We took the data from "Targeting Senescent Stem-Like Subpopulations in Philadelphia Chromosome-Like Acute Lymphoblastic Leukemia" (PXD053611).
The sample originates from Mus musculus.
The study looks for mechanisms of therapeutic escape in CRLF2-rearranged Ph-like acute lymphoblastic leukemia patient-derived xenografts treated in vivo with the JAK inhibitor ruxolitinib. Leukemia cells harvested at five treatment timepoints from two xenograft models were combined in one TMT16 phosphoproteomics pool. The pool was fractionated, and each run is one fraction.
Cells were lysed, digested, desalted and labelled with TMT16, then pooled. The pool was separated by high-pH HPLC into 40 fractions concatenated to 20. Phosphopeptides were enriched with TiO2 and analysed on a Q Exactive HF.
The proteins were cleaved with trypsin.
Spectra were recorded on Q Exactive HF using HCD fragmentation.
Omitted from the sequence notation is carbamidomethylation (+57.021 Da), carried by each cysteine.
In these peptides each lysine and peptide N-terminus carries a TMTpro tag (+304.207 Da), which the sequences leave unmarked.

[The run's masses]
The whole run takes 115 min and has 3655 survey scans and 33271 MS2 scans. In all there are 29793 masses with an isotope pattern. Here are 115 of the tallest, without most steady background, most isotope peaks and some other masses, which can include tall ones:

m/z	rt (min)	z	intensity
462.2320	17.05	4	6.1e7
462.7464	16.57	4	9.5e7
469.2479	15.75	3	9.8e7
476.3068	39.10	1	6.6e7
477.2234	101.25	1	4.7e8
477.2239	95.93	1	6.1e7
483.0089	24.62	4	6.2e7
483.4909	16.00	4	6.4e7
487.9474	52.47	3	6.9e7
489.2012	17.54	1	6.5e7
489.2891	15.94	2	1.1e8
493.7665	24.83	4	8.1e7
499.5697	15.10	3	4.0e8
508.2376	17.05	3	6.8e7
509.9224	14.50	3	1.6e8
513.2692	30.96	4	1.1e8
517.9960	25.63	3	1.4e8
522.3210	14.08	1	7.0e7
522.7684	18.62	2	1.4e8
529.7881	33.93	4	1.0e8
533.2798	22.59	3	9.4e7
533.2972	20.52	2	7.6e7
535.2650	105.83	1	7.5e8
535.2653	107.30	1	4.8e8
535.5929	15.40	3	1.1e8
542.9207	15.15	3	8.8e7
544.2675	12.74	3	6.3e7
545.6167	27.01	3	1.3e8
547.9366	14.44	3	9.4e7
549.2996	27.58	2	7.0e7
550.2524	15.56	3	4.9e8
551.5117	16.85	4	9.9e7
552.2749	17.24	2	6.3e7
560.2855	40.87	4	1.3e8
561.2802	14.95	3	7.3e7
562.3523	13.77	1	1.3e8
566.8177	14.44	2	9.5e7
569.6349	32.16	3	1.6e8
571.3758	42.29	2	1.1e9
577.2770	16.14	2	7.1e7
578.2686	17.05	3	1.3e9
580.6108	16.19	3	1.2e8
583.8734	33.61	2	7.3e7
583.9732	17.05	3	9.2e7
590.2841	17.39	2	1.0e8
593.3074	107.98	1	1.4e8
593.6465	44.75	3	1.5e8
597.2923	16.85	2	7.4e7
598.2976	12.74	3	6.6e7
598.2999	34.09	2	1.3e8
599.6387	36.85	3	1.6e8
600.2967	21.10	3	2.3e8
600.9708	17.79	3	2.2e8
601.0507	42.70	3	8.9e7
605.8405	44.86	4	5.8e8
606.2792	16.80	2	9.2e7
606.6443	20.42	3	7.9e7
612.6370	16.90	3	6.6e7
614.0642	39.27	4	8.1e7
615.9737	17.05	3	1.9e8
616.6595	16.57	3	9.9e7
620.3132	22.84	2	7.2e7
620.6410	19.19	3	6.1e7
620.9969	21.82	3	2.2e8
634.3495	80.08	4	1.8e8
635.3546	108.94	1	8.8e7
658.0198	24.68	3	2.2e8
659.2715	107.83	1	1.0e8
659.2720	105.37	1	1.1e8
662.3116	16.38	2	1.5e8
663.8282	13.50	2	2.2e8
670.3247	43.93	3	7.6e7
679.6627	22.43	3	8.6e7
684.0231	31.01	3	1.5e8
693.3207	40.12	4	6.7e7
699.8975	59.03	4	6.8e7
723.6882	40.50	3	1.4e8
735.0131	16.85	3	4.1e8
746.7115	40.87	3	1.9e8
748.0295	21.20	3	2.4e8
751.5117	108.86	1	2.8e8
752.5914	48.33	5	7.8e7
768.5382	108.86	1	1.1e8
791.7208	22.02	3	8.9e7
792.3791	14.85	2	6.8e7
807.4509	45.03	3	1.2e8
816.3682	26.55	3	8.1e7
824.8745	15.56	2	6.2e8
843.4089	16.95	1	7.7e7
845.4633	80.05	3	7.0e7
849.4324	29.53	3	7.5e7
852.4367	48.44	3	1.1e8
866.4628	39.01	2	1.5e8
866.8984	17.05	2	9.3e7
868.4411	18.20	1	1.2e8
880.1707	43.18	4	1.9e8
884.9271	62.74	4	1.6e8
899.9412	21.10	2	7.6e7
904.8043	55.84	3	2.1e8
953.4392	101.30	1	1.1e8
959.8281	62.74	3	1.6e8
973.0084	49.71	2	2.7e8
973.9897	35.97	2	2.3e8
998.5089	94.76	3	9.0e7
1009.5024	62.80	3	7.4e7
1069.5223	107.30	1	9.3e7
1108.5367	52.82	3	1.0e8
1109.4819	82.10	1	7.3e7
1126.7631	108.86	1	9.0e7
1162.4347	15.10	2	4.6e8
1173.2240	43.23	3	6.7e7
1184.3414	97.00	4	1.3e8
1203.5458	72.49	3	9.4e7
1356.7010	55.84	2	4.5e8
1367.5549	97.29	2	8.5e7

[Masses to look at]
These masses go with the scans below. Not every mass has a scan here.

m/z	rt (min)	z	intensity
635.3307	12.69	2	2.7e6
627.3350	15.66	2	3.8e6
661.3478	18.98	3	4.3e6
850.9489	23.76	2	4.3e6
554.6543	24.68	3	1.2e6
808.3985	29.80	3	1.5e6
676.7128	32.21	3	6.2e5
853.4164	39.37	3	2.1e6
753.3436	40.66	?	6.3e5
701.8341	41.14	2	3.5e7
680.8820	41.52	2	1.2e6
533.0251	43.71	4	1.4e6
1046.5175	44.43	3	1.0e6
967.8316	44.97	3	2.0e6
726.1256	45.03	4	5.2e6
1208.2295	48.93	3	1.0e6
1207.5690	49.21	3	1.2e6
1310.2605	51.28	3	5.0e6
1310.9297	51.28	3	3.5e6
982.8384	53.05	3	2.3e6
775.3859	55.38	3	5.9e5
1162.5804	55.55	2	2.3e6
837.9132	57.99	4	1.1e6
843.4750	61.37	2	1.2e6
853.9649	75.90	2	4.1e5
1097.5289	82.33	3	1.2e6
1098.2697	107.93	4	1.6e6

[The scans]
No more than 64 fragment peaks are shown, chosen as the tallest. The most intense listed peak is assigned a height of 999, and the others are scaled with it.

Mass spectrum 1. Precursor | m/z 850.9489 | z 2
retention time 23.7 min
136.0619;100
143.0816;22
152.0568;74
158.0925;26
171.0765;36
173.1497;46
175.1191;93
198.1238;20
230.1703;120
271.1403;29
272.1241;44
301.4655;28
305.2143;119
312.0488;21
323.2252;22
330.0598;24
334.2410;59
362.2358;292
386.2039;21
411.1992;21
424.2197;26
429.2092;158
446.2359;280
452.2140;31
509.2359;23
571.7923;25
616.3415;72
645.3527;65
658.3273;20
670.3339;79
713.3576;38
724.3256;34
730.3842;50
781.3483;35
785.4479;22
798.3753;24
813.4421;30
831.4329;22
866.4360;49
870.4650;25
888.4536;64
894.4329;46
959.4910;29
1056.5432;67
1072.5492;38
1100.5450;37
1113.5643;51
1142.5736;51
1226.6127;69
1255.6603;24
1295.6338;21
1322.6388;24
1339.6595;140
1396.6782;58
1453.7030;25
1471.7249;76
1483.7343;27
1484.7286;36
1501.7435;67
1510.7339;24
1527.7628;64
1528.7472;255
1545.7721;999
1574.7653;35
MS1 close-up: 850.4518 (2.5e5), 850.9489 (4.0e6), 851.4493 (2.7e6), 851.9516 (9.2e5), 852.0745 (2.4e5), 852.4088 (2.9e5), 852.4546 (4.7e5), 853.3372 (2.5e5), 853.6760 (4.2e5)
Interpretation: GP(ox)P(ox)GPAGTNGIP(ox)GTR
Assignment confidence: 0.75
Lower-ranked matches: none of these - 0.25
Peaks accounted for:
- 175.1191: y1 +R
- 446.2359: y4 +P(ox)GT
- 616.3415: y6 +GI
- 730.3842: y7 +N
- 831.4329: y8 +T
- 888.4536: y9 +G
- 959.4910: y10 +A
- 1056.5432: y11 +P
- 1113.5643: y12 +G
- 1226.6127: y13 +P(ox)
- 1339.6595: y14 +P(ox)
- 670.3339: y14++
- 362.2358: b1 +G
- 645.3527: b4 +P(ox)P(ox)G
- 813.4421: b6 +PA
- 870.4650: b7 +G
- 1142.5736: b10 +TNG
- 1255.6603: b11 +I
- 158.0925: y1-NH3
- 429.2092: y4-NH3
- 713.3576: y7-NH3
- 1322.6388: y14-NH3
- 334.2410: a1
- 785.4479: a6
- 272.1241: int. P(ox)GT
- 386.2039: int. TNGI
- 452.2140: int. P(ox)P(ox)GPA
- 509.2359: int. P(ox)P(ox)GPAG
- 305.2143: cleaved tag

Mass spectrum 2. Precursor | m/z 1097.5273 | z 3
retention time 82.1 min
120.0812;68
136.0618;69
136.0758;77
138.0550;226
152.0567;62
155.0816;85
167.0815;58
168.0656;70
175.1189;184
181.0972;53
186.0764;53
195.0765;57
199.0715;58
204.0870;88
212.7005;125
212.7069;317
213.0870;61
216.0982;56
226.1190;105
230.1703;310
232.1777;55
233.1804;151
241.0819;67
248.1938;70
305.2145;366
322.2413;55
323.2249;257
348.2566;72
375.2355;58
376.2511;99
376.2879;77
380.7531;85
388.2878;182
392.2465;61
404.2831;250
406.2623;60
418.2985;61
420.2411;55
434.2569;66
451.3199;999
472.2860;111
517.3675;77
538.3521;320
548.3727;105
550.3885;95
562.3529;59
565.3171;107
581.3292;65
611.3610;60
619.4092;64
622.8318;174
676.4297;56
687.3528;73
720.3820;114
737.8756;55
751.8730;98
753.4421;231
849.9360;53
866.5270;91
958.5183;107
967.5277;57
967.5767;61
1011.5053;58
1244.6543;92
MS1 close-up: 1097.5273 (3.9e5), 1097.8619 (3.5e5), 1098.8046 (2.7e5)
Interpretation: VLSRNS(ph)ADDEELTNDS(ph)LTLSQSK
Assignment confidence: 0.50
Lower-ranked matches: VLSRNS(ph)ADDEELT(ph)NDSLTLSQSK - 0.30; VLS(ph)RNSADDEELTNDS(ph)LTLSQSK - 0.05
Peaks accounted for, assuming the first:
- 451.3199: y1 +K
- 538.3521: y2 +S
- 753.4421: y4 +SQ
- 866.5270: y5 +L
- 967.5767: y6 +T
- 404.2831: b1 +V
- 517.3675: b2 +L
- 380.7531: b4++ +SR
- 472.2860: b6-H3PO4++
- 565.3171: b8-H3PO4++
- 1244.6543: b9-H3PO4
- 622.8318: b9-H3PO4++
- 687.3528: b10-H3PO4++
- 751.8730: b11-H3PO4++
- 376.2879: a1
- 305.2145: cleaved tag

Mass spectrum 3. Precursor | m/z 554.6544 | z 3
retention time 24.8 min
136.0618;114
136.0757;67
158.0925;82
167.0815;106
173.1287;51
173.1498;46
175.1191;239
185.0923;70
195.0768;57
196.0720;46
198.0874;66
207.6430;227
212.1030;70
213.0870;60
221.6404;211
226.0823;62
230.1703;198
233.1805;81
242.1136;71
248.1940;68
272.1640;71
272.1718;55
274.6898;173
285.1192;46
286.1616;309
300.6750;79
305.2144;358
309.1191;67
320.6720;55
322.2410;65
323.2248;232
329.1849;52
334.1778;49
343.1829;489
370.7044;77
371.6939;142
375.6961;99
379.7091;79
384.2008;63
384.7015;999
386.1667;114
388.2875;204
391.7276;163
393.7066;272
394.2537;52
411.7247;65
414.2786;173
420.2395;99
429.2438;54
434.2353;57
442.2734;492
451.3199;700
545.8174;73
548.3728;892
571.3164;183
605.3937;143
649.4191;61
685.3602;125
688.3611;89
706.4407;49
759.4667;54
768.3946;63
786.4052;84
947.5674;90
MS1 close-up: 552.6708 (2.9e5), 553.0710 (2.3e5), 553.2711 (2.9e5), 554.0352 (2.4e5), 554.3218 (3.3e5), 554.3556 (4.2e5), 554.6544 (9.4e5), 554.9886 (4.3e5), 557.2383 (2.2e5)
Interpretation: HENTVQTPK
Assignment confidence: 0.99
Peaks accounted for:
- 451.3199: y1 +K
- 548.3728: y2 +P
- 274.6898: y2++
- 649.4191: y3 +T
- 442.2734: b1 +H
- 221.6404: b1++
- 571.3164: b2 +E
- 286.1616: b2++
- 685.3602: b3 +N
- 343.1829: b3++
- 786.4052: b4 +T
- 393.7066: b4++
- 759.4667: y4-H2O
- 334.1778: b3-H2O++
- 768.3946: b4-H2O
- 384.7015: b4-H2O++
- 434.2353: b5-H2O++
- 414.2786: a1
- 305.2144: cleaved tag

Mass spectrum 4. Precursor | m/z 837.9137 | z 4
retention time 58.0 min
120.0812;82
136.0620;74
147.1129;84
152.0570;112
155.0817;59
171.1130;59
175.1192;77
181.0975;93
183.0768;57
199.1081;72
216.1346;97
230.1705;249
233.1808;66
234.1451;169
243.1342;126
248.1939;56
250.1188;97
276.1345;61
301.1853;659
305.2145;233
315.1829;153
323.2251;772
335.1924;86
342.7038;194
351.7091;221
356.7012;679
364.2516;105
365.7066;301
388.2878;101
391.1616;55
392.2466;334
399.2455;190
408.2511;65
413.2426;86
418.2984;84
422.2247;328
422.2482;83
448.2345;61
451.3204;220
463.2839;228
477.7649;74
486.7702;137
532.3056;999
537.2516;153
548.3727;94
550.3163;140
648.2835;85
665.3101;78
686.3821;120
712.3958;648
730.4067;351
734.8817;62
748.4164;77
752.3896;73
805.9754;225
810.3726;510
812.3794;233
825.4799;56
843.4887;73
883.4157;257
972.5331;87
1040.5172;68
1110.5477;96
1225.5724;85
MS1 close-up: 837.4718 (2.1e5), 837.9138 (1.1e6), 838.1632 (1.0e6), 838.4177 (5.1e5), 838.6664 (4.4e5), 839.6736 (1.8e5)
Interpretation: no reliable match

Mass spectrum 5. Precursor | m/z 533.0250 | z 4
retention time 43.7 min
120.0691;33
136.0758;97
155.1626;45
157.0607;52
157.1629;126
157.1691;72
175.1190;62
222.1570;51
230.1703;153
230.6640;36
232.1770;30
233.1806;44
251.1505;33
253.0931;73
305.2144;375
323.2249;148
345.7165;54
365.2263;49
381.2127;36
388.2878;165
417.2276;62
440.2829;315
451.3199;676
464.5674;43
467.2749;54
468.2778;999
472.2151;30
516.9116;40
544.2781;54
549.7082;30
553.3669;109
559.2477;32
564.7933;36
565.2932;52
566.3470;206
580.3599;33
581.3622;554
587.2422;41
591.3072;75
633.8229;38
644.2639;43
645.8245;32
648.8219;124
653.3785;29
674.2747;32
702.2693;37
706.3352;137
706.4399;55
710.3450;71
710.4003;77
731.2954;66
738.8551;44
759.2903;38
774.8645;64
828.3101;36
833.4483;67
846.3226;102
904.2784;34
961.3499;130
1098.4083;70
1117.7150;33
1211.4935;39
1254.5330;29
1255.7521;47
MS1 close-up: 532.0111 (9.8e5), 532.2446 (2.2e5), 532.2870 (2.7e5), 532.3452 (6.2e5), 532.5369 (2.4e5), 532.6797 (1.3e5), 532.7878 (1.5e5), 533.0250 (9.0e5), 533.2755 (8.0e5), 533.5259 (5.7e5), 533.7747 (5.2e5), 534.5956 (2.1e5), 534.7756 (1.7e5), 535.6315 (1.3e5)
Interpretation: YLHDDREGEGSDK
Assignment confidence: 0.99
Peaks accounted for:
- 451.3199: y1 +K
- 566.3470: y2 +D
- 653.3785: y3 +S
- 710.4003: y4 +G
- 591.3072: y8++
- 648.8219: y9++ +D
- 706.3352: y10++ +D
- 774.8645: y11++ +H
- 516.9116: y11+++
- 468.2778: b1 +Y
- 581.3622: b2 +L
- 833.4483: b4 +HD
- 417.2276: b4++
- 645.8245: b8++
- 710.3450: b9++ +E
- 738.8551: b10++ +G
- 544.2781: b6-NH3++
- 440.2829: a1
- 553.3669: a2
- 251.1505: int. LH
- 253.0931: int. HD
- 472.2151: int. REGE
- 136.0758: immonium Y
- 305.2144: cleaved tag

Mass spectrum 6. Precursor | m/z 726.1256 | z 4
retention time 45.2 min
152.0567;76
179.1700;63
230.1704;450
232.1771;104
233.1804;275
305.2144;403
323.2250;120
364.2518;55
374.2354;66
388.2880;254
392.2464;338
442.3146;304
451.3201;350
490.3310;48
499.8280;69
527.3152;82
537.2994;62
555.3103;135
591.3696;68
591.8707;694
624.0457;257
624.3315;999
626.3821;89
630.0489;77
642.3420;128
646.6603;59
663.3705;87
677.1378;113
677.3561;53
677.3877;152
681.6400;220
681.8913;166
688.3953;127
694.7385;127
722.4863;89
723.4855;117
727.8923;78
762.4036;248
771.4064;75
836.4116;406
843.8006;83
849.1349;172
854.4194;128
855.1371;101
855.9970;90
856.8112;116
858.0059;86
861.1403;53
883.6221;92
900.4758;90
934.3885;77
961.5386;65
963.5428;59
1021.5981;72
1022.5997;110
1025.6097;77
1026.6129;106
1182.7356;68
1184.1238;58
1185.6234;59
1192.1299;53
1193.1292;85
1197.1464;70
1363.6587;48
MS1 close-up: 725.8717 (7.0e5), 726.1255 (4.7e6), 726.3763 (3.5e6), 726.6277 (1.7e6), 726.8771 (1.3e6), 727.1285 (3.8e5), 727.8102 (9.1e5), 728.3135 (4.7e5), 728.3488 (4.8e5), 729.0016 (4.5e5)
Interpretation: SYS(ph)PDGKES(ph)PSDKK
Assignment confidence: 0.99
Peaks accounted for:
- 451.3201: y1 +K
- 883.6221: y2 +K
- 442.3146: y2++
- 499.8280: y3++ +D
- 1182.7356: y5 +PS
- 591.8707: y5++
- 392.2464: b1 +S
- 555.3103: b2 +Y
- 934.3885: b5 +S(ph)PD
- 626.3821: y6-H3PO4++
- 537.2994: b2-H2O
- 624.3315: b3-H3PO4
- 836.4116: b5-H3PO4
- 663.3705: b7-H3PO4++
- 727.8923: b8-H3PO4++
- 364.2518: a1
- 527.3152: a2
- 490.3310: int. GK
- 305.2144: cleaved tag

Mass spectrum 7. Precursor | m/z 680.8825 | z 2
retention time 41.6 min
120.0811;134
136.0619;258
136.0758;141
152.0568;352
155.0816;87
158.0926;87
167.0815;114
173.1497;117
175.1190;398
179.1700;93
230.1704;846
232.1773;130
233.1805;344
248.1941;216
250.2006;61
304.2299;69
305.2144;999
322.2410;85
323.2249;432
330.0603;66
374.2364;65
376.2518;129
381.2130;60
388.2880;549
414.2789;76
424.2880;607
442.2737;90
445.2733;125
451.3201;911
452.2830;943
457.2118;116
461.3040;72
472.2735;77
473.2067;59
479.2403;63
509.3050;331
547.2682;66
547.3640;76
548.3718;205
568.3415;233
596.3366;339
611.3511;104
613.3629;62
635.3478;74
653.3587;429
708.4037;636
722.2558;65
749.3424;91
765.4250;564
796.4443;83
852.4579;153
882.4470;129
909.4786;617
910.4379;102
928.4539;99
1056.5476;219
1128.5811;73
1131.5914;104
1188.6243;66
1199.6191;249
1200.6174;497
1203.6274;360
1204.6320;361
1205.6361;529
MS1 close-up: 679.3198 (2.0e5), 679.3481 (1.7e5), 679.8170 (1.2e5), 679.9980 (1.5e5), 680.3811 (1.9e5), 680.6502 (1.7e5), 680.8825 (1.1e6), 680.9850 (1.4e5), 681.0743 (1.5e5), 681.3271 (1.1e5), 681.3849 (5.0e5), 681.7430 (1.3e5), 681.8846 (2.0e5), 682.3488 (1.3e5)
Interpretation: FGSGPCK
Assignment confidence: 0.99
Peaks accounted for:
- 451.3201: y1 +K
- 611.3511: y2 +C
- 708.4037: y3 +P
- 765.4250: y4 +G
- 852.4579: y5 +S
- 909.4786: y6 +G
- 452.2830: b1 +F
- 509.3050: b2 +G
- 596.3366: b3 +S
- 653.3587: b4 +G
- 910.4379: b6 +PC
- 635.3478: b4-H2O
- 424.2880: a1
- 568.3415: a3
- 882.4470: a6
- 120.0811: immonium F
- 305.2144: cleaved tag

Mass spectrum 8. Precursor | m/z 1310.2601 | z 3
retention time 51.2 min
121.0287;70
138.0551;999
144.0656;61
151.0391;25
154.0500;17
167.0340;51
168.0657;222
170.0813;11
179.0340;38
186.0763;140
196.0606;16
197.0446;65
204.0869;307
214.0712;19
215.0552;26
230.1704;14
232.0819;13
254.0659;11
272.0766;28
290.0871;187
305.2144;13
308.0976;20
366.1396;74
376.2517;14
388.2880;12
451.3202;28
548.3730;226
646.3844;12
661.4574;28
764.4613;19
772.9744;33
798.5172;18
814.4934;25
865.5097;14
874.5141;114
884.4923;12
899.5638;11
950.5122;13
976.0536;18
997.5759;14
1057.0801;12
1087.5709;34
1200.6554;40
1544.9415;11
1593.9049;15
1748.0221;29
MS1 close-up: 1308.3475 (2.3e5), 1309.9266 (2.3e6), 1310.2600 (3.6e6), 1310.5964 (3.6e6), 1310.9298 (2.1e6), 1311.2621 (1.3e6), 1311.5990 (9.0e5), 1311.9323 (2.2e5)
Interpretation: NNLTHLPK carrying about 2384 Da of N-glycan of unsettled composition
Assignment confidence: 0.90
Peaks accounted for:
- 451.3202: y1 +K
- 548.3730: y2 +P
- 661.4574: y3 +L
- 798.5172: y4 +H
- 899.5638: y5 +T
- 646.3844: b3 +NNL
- 884.4923: b5 +TH
- 997.5759: b6 +L
- 138.0551: HexNAc fragment oxonium
- 144.0656: HexNAc fragment oxonium
- 168.0657: HexNAc-2H2O oxonium
- 186.0763: HexNAc-H2O oxonium
- 204.0869: HexNAc oxonium
- 366.1396: HexHexNAc oxonium
- 772.9744: Y0++
- 874.5141: Y1++
- 976.0536: Y2++
- 1057.0801: Y3++
- 1544.9415: Y0
- 1748.0221: Y1
- 305.2144: cleaved tag

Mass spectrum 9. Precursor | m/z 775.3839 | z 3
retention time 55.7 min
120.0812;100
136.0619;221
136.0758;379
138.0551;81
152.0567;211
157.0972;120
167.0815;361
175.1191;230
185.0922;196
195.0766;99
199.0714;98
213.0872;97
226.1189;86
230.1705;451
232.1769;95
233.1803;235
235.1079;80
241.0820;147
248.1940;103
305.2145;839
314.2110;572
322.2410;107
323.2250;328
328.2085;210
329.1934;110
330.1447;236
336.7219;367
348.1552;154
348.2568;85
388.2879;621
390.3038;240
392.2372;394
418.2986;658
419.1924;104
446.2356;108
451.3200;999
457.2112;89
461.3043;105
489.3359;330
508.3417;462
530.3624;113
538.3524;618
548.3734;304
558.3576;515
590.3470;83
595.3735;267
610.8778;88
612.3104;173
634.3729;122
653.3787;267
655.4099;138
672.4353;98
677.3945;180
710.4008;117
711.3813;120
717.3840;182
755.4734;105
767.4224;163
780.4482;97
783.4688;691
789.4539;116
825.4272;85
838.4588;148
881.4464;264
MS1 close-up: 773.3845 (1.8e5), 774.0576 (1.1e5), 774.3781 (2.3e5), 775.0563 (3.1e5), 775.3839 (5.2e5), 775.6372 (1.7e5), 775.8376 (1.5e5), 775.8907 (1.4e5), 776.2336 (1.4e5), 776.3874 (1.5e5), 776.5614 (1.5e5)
Interpretation: LAS(ph)PQPSYAADANDSK isolated at M+1
Assignment confidence: 0.80
Lower-ranked matches: none of these - 0.20
Peaks accounted for:
- 451.3200: y1 +K
- 538.3524: y2 +S
- 653.3787: y3 +D
- 767.4224: y4 +N
- 838.4588: y5 +A
- 418.2986: b1 +L
- 489.3359: b2 +A
- 881.4464: b5 +S(ph)PQ
- 558.3576: b3-H3PO4
- 655.4099: b4-H3PO4
- 783.4688: b5-H3PO4
- 390.3038: a1
- 330.1447: int. PSY-H2O
- 348.1552: int. PSY
- 419.1924: int. PSYA
- 136.0758: immonium Y
- 305.2145: cleaved tag

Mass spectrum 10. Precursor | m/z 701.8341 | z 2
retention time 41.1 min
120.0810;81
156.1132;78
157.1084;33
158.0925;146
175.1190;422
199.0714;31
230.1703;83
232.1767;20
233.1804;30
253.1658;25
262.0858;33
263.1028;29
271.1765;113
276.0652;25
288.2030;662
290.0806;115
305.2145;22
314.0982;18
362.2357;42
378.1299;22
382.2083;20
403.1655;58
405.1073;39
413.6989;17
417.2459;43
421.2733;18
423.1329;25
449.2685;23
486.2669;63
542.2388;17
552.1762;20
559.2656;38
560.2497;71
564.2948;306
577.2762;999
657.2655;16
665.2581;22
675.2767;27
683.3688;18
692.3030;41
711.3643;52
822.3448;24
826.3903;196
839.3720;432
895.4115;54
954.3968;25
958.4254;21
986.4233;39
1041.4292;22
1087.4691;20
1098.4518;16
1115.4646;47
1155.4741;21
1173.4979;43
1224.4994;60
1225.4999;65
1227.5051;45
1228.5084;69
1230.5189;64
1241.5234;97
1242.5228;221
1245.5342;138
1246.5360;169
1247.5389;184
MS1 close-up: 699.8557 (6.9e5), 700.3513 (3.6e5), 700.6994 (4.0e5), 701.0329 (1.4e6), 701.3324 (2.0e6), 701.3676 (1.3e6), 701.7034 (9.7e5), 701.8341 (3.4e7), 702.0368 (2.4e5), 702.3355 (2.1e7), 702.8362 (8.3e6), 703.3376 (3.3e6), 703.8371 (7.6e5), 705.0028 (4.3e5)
Interpretation: GSDFDCELR
Assignment confidence: 0.99
Peaks accounted for:
- 175.1190: y1 +R
- 288.2030: y2 +L
- 417.2459: y3 +E
- 577.2762: y4 +C
- 692.3030: y5 +D
- 839.3720: y6 +F
- 954.3968: y7 +D
- 1041.4292: y8 +S
- 362.2357: b1 +G
- 449.2685: b2 +S
- 564.2948: b3 +D
- 711.3643: b4 +F
- 826.3903: b5 +D
- 986.4233: b6 +C
- 1115.4646: b7 +E
- 157.1084: y1-H2O
- 158.0925: y1-NH3
- 271.1765: y2-NH3
- 559.2656: y4-H2O
- 560.2497: y4-NH3
- 675.2767: y5-NH3
- 822.3448: y6-NH3
- 421.2733: a2
- 683.3688: a4
- 958.4254: a6
- 1087.4691: a7
- 262.0858: int. CE-CO
- 263.1028: int. DF
- 276.0652: int. DC
- 290.0806: int. CE
- 378.1299: int. DFD
- 403.1655: int. CEL
- 405.1073: int. DCE
- 423.1329: int. FDC
- 552.1762: int. FDCE
- 120.0810: immonium F
- 305.2145: cleaved tag

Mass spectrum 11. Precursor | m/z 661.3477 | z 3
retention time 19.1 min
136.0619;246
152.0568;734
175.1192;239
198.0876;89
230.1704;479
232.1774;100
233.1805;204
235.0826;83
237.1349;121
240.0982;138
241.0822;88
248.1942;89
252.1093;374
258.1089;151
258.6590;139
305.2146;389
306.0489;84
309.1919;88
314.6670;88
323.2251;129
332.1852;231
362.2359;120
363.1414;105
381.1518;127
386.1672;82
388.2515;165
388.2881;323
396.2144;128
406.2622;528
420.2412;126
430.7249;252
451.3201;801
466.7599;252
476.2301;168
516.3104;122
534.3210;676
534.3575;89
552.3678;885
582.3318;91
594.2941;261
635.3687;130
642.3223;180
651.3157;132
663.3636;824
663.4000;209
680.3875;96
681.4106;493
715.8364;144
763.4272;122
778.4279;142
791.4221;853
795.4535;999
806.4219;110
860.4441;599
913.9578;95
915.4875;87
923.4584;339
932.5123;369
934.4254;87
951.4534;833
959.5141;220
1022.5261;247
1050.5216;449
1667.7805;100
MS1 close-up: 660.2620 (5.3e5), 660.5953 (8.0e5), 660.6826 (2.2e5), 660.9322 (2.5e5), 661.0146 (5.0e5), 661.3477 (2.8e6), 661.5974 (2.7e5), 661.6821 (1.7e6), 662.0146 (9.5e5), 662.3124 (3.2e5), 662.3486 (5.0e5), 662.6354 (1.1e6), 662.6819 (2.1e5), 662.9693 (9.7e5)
Interpretation: TQEQCVHNETK
Assignment confidence: 0.99
Peaks accounted for:
- 451.3201: y1 +K
- 552.3678: y2 +T
- 681.4106: y3 +E
- 795.4535: y4 +N
- 932.5123: y5 +H
- 466.7599: y5++
- 406.2622: b1 +T
- 534.3210: b2 +Q
- 663.3636: b3 +E
- 791.4221: b4 +Q
- 951.4534: b5 +C
- 1050.5216: b6 +V
- 594.2941: b7++ +H
- 651.3157: b8++ +N
- 715.8364: b9++ +E
- 534.3575: y2-H2O
- 663.4000: y3-H2O
- 778.4279: y4-NH3
- 915.4875: y5-NH3
- 516.3104: b2-H2O
- 934.4254: b5-NH3
- 635.3687: a3
- 763.4272: a4
- 923.4584: a5
- 1022.5261: a6
- 237.1349: int. VH
- 240.0982: int. QE-H2O
- 252.1093: int. HN
- 258.1089: int. QE
- 363.1414: int. HNE-H2O
- 381.1518: int. HNE
- 386.1672: int. QEQ
- 305.2146: cleaved tag

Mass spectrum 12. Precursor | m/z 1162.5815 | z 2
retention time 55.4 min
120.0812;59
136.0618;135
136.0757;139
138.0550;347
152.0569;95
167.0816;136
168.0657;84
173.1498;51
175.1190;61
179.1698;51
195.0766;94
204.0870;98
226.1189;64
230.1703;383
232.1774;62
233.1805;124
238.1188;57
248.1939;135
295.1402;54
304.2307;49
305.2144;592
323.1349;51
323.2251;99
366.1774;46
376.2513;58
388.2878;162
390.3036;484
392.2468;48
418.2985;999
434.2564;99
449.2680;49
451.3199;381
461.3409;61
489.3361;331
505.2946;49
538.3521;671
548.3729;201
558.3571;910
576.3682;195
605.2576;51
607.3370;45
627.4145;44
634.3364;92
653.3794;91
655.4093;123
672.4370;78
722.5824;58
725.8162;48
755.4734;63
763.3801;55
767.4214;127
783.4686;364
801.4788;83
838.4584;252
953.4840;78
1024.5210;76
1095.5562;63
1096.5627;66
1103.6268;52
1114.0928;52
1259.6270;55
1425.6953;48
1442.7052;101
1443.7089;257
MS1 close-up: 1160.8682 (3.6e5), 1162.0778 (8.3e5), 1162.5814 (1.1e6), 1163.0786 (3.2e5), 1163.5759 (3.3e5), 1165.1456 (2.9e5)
Interpretation: LAS(ph)PQPSYAADANDSK isolated at M+1
Assignment confidence: 0.90
Lower-ranked matches: LASPQPS(ph)YAADANDSK isolated at M+1 - 0.10
Peaks accounted for, assuming the first:
- 451.3199: y1 +K
- 538.3521: y2 +S
- 653.3794: y3 +D
- 767.4214: y4 +N
- 838.4584: y5 +A
- 953.4840: y6 +D
- 1024.5210: y7 +A
- 1095.5562: y8 +A
- 1442.7052: y11 +PSY
- 418.2985: b1 +L
- 489.3361: b2 +A
- 558.3571: b3-H3PO4
- 655.4093: b4-H3PO4
- 783.4686: b5-H3PO4
- 390.3036: a1
- 461.3409: a2
- 226.1189: int. PQ
- 605.2576: int. PSYAAD
- 136.0757: immonium Y
- 305.2144: cleaved tag
- 1096.5627: y8 iso1
- 1443.7089: y11 iso1

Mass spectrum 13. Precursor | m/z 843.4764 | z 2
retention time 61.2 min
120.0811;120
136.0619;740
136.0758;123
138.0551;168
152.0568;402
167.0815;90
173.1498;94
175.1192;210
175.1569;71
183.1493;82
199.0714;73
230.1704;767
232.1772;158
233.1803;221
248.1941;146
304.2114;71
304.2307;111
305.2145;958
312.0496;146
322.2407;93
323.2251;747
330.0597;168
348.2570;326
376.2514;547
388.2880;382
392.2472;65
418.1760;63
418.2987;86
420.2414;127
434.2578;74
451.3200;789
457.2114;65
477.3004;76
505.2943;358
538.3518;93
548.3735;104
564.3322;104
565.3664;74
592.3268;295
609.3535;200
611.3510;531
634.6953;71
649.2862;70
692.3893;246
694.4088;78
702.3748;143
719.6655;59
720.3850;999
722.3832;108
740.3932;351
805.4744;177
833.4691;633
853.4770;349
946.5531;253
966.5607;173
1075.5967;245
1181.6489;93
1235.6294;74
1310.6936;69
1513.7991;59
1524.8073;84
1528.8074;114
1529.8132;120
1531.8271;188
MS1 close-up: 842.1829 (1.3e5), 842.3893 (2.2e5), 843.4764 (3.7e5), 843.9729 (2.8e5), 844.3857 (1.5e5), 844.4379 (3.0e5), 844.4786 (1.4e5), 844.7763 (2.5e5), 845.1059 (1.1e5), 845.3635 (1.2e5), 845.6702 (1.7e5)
Interpretation: AESQLLECK
Assignment confidence: 0.99
Peaks accounted for:
- 451.3200: y1 +K
- 611.3510: y2 +C
- 740.3932: y3 +E
- 853.4770: y4 +L
- 966.5607: y5 +L
- 1181.6489: y7 +SQ
- 1310.6936: y8 +E
- 376.2514: b1 +A
- 505.2943: b2 +E
- 592.3268: b3 +S
- 720.3850: b4 +Q
- 833.4691: b5 +L
- 946.5531: b6 +L
- 1075.5967: b7 +E
- 1235.6294: b8 +C
- 722.3832: y3-H2O
- 702.3748: b4-H2O
- 348.2570: a1
- 477.3004: a2
- 564.3322: a3
- 692.3893: a4
- 805.4744: a5
- 305.2145: cleaved tag

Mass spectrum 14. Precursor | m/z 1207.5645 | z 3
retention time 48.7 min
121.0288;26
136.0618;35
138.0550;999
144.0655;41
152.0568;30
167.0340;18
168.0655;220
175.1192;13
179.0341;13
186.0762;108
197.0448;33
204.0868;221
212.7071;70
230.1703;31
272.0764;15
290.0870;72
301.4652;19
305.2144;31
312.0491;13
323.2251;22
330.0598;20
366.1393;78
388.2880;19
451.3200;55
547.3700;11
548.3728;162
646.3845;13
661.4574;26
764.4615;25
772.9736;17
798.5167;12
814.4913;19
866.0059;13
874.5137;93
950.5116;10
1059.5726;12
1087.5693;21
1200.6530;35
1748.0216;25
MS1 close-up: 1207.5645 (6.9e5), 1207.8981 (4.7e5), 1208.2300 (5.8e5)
Interpretation: NNLTHLPK with an N-glycan of about 2076 Da, composition not settled
Assignment confidence: 0.90
Peaks accounted for:
- 451.3200: y1 +K
- 548.3728: y2 +P
- 661.4574: y3 +L
- 798.5167: y4 +H
- 646.3845: b3 +NNL
- 138.0550: HexNAc fragment oxonium
- 144.0655: HexNAc fragment oxonium
- 168.0655: HexNAc-2H2O oxonium
- 186.0762: HexNAc-H2O oxonium
- 204.0868: HexNAc oxonium
- 366.1393: HexHexNAc oxonium
- 772.9736: Y0++
- 874.5137: Y1++
- 1748.0216: Y1
- 305.2144: cleaved tag

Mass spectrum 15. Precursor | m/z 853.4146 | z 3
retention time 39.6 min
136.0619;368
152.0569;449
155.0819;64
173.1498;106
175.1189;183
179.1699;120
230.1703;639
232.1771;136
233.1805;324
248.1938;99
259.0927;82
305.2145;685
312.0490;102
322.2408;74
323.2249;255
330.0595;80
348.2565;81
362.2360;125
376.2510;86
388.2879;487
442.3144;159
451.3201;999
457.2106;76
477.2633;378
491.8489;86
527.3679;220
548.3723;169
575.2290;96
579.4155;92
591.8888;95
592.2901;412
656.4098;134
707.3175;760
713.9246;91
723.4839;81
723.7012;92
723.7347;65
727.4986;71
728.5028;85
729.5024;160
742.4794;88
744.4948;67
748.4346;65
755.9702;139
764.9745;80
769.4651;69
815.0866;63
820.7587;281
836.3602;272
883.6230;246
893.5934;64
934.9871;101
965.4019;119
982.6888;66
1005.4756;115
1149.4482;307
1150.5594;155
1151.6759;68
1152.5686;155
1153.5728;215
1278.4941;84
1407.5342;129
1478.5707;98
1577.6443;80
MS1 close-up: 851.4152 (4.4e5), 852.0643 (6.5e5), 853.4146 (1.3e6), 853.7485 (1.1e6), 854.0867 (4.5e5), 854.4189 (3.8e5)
Interpretation: GDDDEES(ph)DEEAVKK
Assignment confidence: 0.99
Peaks accounted for:
- 451.3201: y1 +K
- 883.6230: y2 +K
- 442.3144: y2++
- 982.6888: y3 +V
- 491.8489: y3++
- 527.3679: y4++ +A
- 591.8888: y5++ +E
- 656.4098: y6++ +E
- 713.9246: y7++ +D
- 362.2360: b1 +G
- 477.2633: b2 +D
- 592.2901: b3 +D
- 707.3175: b4 +D
- 836.3602: b5 +E
- 965.4019: b6 +E
- 748.4346: y8-H3PO4++
- 934.9871: y11-H3PO4++
- 1149.4482: b8-H3PO4
- 1278.4941: b9-H3PO4
- 1407.5342: b10-H3PO4
- 1478.5707: b11-H3PO4
- 1577.6443: b12-H3PO4
- 1005.4756: b13-H3PO4++
- 820.7587: parent-H3PO4+++
- 259.0927: int. EE
- 305.2145: cleaved tag

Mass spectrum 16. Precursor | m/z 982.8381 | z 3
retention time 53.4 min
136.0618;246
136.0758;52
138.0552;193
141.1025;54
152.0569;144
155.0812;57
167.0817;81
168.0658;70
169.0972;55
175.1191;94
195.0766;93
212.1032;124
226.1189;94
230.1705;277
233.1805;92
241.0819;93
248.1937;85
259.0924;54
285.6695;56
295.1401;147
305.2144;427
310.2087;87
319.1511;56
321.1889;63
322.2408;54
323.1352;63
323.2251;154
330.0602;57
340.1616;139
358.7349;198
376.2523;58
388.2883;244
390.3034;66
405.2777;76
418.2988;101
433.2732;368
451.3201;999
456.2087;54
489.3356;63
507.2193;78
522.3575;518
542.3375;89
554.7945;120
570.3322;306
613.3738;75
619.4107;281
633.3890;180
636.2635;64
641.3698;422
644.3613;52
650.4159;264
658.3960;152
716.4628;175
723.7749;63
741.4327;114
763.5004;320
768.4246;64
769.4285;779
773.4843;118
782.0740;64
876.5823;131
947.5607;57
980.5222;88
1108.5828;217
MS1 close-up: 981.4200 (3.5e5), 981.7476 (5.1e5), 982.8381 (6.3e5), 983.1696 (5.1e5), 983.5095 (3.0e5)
Interpretation: QHAQPNQPDS(ph)PQETQIIQAK
Assignment confidence: 0.90
Lower-ranked matches: QHAQPNQPDSPQET(ph)QIIQAK - 0.10
Peaks accounted for, assuming the first:
- 451.3201: y1 +K
- 522.3575: y2 +A
- 650.4159: y3 +Q
- 763.5004: y4 +I
- 876.5823: y5 +I
- 433.2732: b1 +Q
- 570.3322: b2 +H
- 285.6695: b2++
- 641.3698: b3 +A
- 321.1889: b3++
- 769.4285: b4 +Q
- 980.5222: b6 +PN
- 1108.5828: b7 +Q
- 554.7945: b7++
- 633.3890: y3-NH3
- 405.2777: a1
- 542.3375: a2
- 613.3738: a3
- 741.4327: a4
- 212.1032: int. PN
- 226.1189: int. QP
- 340.1616: int. QPN
- 456.2087: int. PQET
- 305.2144: cleaved tag

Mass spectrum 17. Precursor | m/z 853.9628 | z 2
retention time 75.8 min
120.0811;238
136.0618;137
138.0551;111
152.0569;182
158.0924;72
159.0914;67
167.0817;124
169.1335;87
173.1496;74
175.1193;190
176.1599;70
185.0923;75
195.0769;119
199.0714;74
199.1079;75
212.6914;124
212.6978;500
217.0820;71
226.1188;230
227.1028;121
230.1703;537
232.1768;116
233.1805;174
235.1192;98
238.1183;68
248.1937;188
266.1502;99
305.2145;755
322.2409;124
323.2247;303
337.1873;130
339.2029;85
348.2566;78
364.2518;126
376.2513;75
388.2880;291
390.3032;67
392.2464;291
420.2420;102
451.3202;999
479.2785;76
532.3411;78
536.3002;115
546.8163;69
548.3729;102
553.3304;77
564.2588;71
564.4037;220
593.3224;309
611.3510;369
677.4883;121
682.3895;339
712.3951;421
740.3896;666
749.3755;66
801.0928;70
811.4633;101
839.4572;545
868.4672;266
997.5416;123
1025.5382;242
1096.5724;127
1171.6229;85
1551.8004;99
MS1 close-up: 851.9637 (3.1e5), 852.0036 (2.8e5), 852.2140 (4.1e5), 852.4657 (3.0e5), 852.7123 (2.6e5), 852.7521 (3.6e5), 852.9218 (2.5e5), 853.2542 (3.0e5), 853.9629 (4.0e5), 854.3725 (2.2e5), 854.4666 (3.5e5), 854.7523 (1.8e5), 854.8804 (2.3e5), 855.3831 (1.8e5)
Interpretation: SSGGFVWACK
Assignment confidence: 0.99
Peaks accounted for:
- 451.3202: y1 +K
- 611.3510: y2 +C
- 682.3895: y3 +A
- 868.4672: y4 +W
- 1171.6229: y7 +GFV
- 392.2464: b1 +S
- 479.2785: b2 +S
- 536.3002: b3 +G
- 593.3224: b4 +G
- 740.3896: b5 +F
- 839.4572: b6 +V
- 1025.5382: b7 +W
- 1096.5724: b8 +A
- 364.2518: a1
- 712.3951: a5
- 811.4633: a6
- 997.5416: a7
- 120.0811: immonium F
- 159.0914: immonium W
- 305.2145: cleaved tag

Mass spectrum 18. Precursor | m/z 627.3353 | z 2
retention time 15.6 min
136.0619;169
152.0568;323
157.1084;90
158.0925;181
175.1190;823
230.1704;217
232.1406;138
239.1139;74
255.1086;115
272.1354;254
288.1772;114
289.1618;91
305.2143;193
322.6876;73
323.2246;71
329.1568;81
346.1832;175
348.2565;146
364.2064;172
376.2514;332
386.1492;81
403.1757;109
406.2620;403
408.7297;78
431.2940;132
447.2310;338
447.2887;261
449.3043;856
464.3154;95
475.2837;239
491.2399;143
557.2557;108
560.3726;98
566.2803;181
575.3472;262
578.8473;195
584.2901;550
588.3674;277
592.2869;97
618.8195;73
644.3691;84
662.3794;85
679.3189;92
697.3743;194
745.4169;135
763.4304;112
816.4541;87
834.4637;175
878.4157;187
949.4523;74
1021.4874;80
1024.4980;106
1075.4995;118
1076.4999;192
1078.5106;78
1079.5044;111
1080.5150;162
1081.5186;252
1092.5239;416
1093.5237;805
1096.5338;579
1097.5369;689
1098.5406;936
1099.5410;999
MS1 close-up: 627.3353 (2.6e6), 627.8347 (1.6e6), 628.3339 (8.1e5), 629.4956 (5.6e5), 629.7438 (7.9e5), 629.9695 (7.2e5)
Interpretation: AAQSTAMNR
Assignment confidence: 0.99
Peaks accounted for:
- 175.1190: y1 +R
- 289.1618: y2 +N
- 491.2399: y4 +AM
- 592.2869: y5 +T
- 679.3189: y6 +S
- 878.4157: y8 +AQ
- 376.2514: b1 +A
- 447.2887: b2 +A
- 575.3472: b3 +Q
- 662.3794: b4 +S
- 763.4304: b5 +T
- 834.4637: b6 +A
- 157.1084: y1-H2O
- 158.0925: y1-NH3
- 272.1354: y2-NH3
- 403.1757: y3-NH3
- 644.3691: b4-H2O
- 745.4169: b5-H2O
- 816.4541: b6-H2O
- 348.2565: a1
- 618.8195: parent-NH3++
- 305.2143: cleaved tag

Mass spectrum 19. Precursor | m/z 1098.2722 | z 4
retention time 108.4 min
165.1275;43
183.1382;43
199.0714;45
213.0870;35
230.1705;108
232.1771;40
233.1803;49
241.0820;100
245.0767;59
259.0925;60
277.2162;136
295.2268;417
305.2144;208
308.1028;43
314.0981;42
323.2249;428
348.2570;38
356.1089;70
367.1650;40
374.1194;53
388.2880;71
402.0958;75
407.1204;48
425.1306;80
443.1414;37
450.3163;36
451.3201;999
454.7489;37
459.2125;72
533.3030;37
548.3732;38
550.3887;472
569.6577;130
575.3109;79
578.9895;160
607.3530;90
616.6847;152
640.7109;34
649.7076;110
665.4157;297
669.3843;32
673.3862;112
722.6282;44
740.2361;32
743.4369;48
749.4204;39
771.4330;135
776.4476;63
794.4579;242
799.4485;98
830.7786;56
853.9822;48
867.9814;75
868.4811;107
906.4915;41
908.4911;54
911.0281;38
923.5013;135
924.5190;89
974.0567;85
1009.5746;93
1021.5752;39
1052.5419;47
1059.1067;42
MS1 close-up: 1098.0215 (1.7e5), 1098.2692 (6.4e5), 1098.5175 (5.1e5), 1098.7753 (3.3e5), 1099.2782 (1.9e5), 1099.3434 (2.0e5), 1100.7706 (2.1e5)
Interpretation: unidentified

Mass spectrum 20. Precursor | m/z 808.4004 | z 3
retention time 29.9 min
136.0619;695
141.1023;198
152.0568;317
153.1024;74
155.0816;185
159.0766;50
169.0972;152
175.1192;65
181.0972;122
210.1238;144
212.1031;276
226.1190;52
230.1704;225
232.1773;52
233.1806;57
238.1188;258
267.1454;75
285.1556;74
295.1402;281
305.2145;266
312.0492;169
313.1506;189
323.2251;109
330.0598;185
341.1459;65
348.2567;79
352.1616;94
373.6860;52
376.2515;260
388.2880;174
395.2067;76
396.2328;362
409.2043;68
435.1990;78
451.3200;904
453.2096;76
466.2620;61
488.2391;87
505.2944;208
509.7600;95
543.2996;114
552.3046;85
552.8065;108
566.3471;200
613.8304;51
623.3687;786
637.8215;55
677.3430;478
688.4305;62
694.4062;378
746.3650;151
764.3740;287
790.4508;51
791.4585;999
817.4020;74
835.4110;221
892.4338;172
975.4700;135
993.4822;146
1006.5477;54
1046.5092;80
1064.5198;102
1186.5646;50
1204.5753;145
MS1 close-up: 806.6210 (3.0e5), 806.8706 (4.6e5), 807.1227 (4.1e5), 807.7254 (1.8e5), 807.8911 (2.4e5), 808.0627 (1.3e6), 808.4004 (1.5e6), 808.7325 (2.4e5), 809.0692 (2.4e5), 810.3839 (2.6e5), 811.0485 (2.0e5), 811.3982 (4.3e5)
Interpretation: N(deam)GET(ph)GPQGPPGPTGPAGDK
Assignment confidence: 0.70
Lower-ranked matches: none of these - 0.30
Peaks accounted for:
- 451.3200: y1 +K
- 566.3471: y2 +D
- 623.3687: y3 +G
- 694.4062: y4 +A
- 791.4585: y5 +P
- 396.2328: y5++
- 552.3046: y9++
- 466.2620: y7-H2O++
- 543.2996: y9-H2O++
- 746.3650: b5-H3PO4
- 226.1190: int. GPA
- 313.1506: int. GPTG
- 341.1459: int. PAGD
- 305.2145: cleaved tag
- 552.8065: y9++ iso1

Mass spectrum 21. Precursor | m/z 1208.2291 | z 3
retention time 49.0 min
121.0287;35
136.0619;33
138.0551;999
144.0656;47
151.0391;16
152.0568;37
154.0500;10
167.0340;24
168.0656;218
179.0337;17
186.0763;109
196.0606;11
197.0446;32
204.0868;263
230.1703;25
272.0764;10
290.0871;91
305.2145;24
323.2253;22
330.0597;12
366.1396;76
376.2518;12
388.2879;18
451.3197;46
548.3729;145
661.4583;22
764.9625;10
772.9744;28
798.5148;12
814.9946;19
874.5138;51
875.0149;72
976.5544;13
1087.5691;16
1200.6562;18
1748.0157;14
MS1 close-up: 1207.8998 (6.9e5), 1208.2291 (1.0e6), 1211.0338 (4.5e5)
Interpretation: NNLTHLPK carrying about 2077 Da of N-glycan of unsettled composition, taking the precursor as the M+1 isotope peak
Assignment confidence: 0.90
Peaks accounted for:
- 451.3197: y1 +K
- 548.3729: y2 +P
- 661.4583: y3 +L
- 798.5148: y4 +H
- 138.0551: HexNAc fragment oxonium
- 144.0656: HexNAc fragment oxonium
- 168.0656: HexNAc-2H2O oxonium
- 186.0763: HexNAc-H2O oxonium
- 204.0868: HexNAc oxonium
- 366.1396: HexHexNAc oxonium
- 772.9744: Y0++
- 874.5138: Y1++
- 1748.0157: Y1
- 305.2145: cleaved tag
- 875.0149: Y1++ iso1

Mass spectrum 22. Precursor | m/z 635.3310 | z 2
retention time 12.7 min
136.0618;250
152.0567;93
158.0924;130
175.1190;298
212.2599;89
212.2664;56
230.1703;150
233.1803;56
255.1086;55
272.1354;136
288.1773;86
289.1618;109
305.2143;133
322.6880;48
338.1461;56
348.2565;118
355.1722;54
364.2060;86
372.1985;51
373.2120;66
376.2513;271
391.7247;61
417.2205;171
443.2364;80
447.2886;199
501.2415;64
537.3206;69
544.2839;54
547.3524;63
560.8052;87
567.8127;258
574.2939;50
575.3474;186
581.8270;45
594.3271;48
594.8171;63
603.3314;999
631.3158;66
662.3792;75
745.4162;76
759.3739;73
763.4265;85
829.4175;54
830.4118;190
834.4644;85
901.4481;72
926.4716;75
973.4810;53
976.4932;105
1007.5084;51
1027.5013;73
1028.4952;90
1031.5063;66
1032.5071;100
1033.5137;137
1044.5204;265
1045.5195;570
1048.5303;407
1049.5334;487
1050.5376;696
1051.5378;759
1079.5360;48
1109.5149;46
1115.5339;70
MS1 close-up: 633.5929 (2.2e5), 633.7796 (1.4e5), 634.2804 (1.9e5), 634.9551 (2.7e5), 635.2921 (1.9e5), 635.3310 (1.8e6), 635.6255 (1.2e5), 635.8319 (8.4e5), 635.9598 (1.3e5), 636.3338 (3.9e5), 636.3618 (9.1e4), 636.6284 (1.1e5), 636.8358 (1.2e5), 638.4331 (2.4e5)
Relative to scan 18, the neutral mass is about 15.99 Da heavier. Shared peaks include that scan's b1, b2, b3, b4, b5, b6, y1 and y2.
Interpretation: AAQSTAM(ox)NR
Assignment confidence: 0.99
Peaks accounted for:
- 175.1190: y1 +R
- 289.1618: y2 +N
- 376.2513: b1 +A
- 447.2886: b2 +A
- 575.3474: b3 +Q
- 662.3792: b4 +S
- 763.4265: b5 +T
- 834.4644: b6 +A
- 158.0924: y1-NH3
- 272.1354: y2-NH3
- 372.1985: y3-CH4SO
- 443.2364: y4-CH4SO
- 544.2839: y5-CH4SO
- 631.3158: y6-CH4SO
- 759.3739: y7-CH4SO
- 830.4118: y8-CH4SO
- 745.4162: b5-H2O
- 348.2565: a1
- 547.3524: a3
- 603.3314: parent-CH4SO++
- 305.2143: cleaved tag

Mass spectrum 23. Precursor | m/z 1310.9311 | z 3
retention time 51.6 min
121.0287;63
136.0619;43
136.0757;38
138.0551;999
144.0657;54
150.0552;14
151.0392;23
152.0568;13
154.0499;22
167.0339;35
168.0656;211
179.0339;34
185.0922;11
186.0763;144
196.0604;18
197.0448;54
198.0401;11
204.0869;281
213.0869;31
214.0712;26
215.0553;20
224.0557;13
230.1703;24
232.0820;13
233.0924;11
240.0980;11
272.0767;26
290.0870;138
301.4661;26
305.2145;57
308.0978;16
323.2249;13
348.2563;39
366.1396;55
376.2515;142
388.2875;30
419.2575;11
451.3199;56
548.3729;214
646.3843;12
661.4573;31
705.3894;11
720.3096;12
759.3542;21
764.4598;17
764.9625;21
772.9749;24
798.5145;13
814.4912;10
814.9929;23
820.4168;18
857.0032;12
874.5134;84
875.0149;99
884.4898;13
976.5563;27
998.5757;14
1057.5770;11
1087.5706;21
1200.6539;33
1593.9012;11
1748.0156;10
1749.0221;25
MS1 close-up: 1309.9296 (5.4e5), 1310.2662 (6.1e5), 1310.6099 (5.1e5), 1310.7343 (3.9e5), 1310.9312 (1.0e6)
Interpretation: NNLTHLPK with an N-glycan of about 2385 Da, composition not settled, taking the precursor as the M+1 isotope peak
Assignment confidence: 0.90
Peaks accounted for:
- 451.3199: y1 +K
- 548.3729: y2 +P
- 661.4573: y3 +L
- 798.5145: y4 +H
- 419.2575: b1 +N
- 646.3843: b3 +NL
- 884.4898: b5 +TH
- 138.0551: HexNAc fragment oxonium
- 144.0657: HexNAc fragment oxonium
- 168.0656: HexNAc-2H2O oxonium
- 186.0763: HexNAc-H2O oxonium
- 204.0869: HexNAc oxonium
- 366.1396: HexHexNAc oxonium
- 772.9749: Y0++
- 874.5134: Y1++
- 1748.0156: Y1
- 305.2145: cleaved tag
- 875.0149: Y1++ iso1

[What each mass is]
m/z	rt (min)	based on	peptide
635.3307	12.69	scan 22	AAQSTAM(ox)NR
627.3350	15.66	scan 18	AAQSTAMNR
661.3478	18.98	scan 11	TQEQCVHNETK
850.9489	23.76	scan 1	GP(ox)P(ox)GPAGTNGIP(ox)GTR (uncertain)
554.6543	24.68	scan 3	HENTVQTPK
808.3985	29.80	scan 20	N(deam)GET(ph)GPQGPPGPTGPAGDK (uncertain)
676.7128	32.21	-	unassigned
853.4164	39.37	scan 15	GDDDEES(ph)DEEAVKK
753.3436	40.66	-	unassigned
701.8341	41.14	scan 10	GSDFDCELR
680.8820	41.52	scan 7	FGSGPCK
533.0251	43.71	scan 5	YLHDDREGEGSDK
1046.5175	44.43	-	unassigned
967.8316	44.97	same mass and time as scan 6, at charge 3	SYS(ph)PDGKES(ph)PSDKK
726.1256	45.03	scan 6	SYS(ph)PDGKES(ph)PSDKK
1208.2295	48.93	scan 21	NNLTHLPK carrying about 2077 Da of N-glycan of unsettled composition, taking the precursor as the M+1 isotope peak
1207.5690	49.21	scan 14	NNLTHLPK carrying about 2076 Da of N-glycan of unsettled composition
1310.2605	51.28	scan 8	NNLTHLPK, glycosylated (about 2384 Da of glycan, composition uncertain)
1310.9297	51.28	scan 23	NNLTHLPK plus an N-glycan near 2385 Da; its composition is open, taking the precursor as the M+1 isotope peak
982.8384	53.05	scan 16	QHAQPNQPDS(ph)PQETQIIQAK (site uncertain)
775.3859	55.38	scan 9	LAS(ph)PQPSYAADANDSK isolated at M+1 (uncertain)
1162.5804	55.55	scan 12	LAS(ph)PQPSYAADANDSK isolated at M+1 (site uncertain)
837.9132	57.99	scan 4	unassigned
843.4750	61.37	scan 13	AESQLLECK
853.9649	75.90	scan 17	SSGGFVWACK
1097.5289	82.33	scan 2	VLSRNS(ph)ADDEELTNDS(ph)LTLSQSK (site uncertain)
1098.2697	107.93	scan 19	unassigned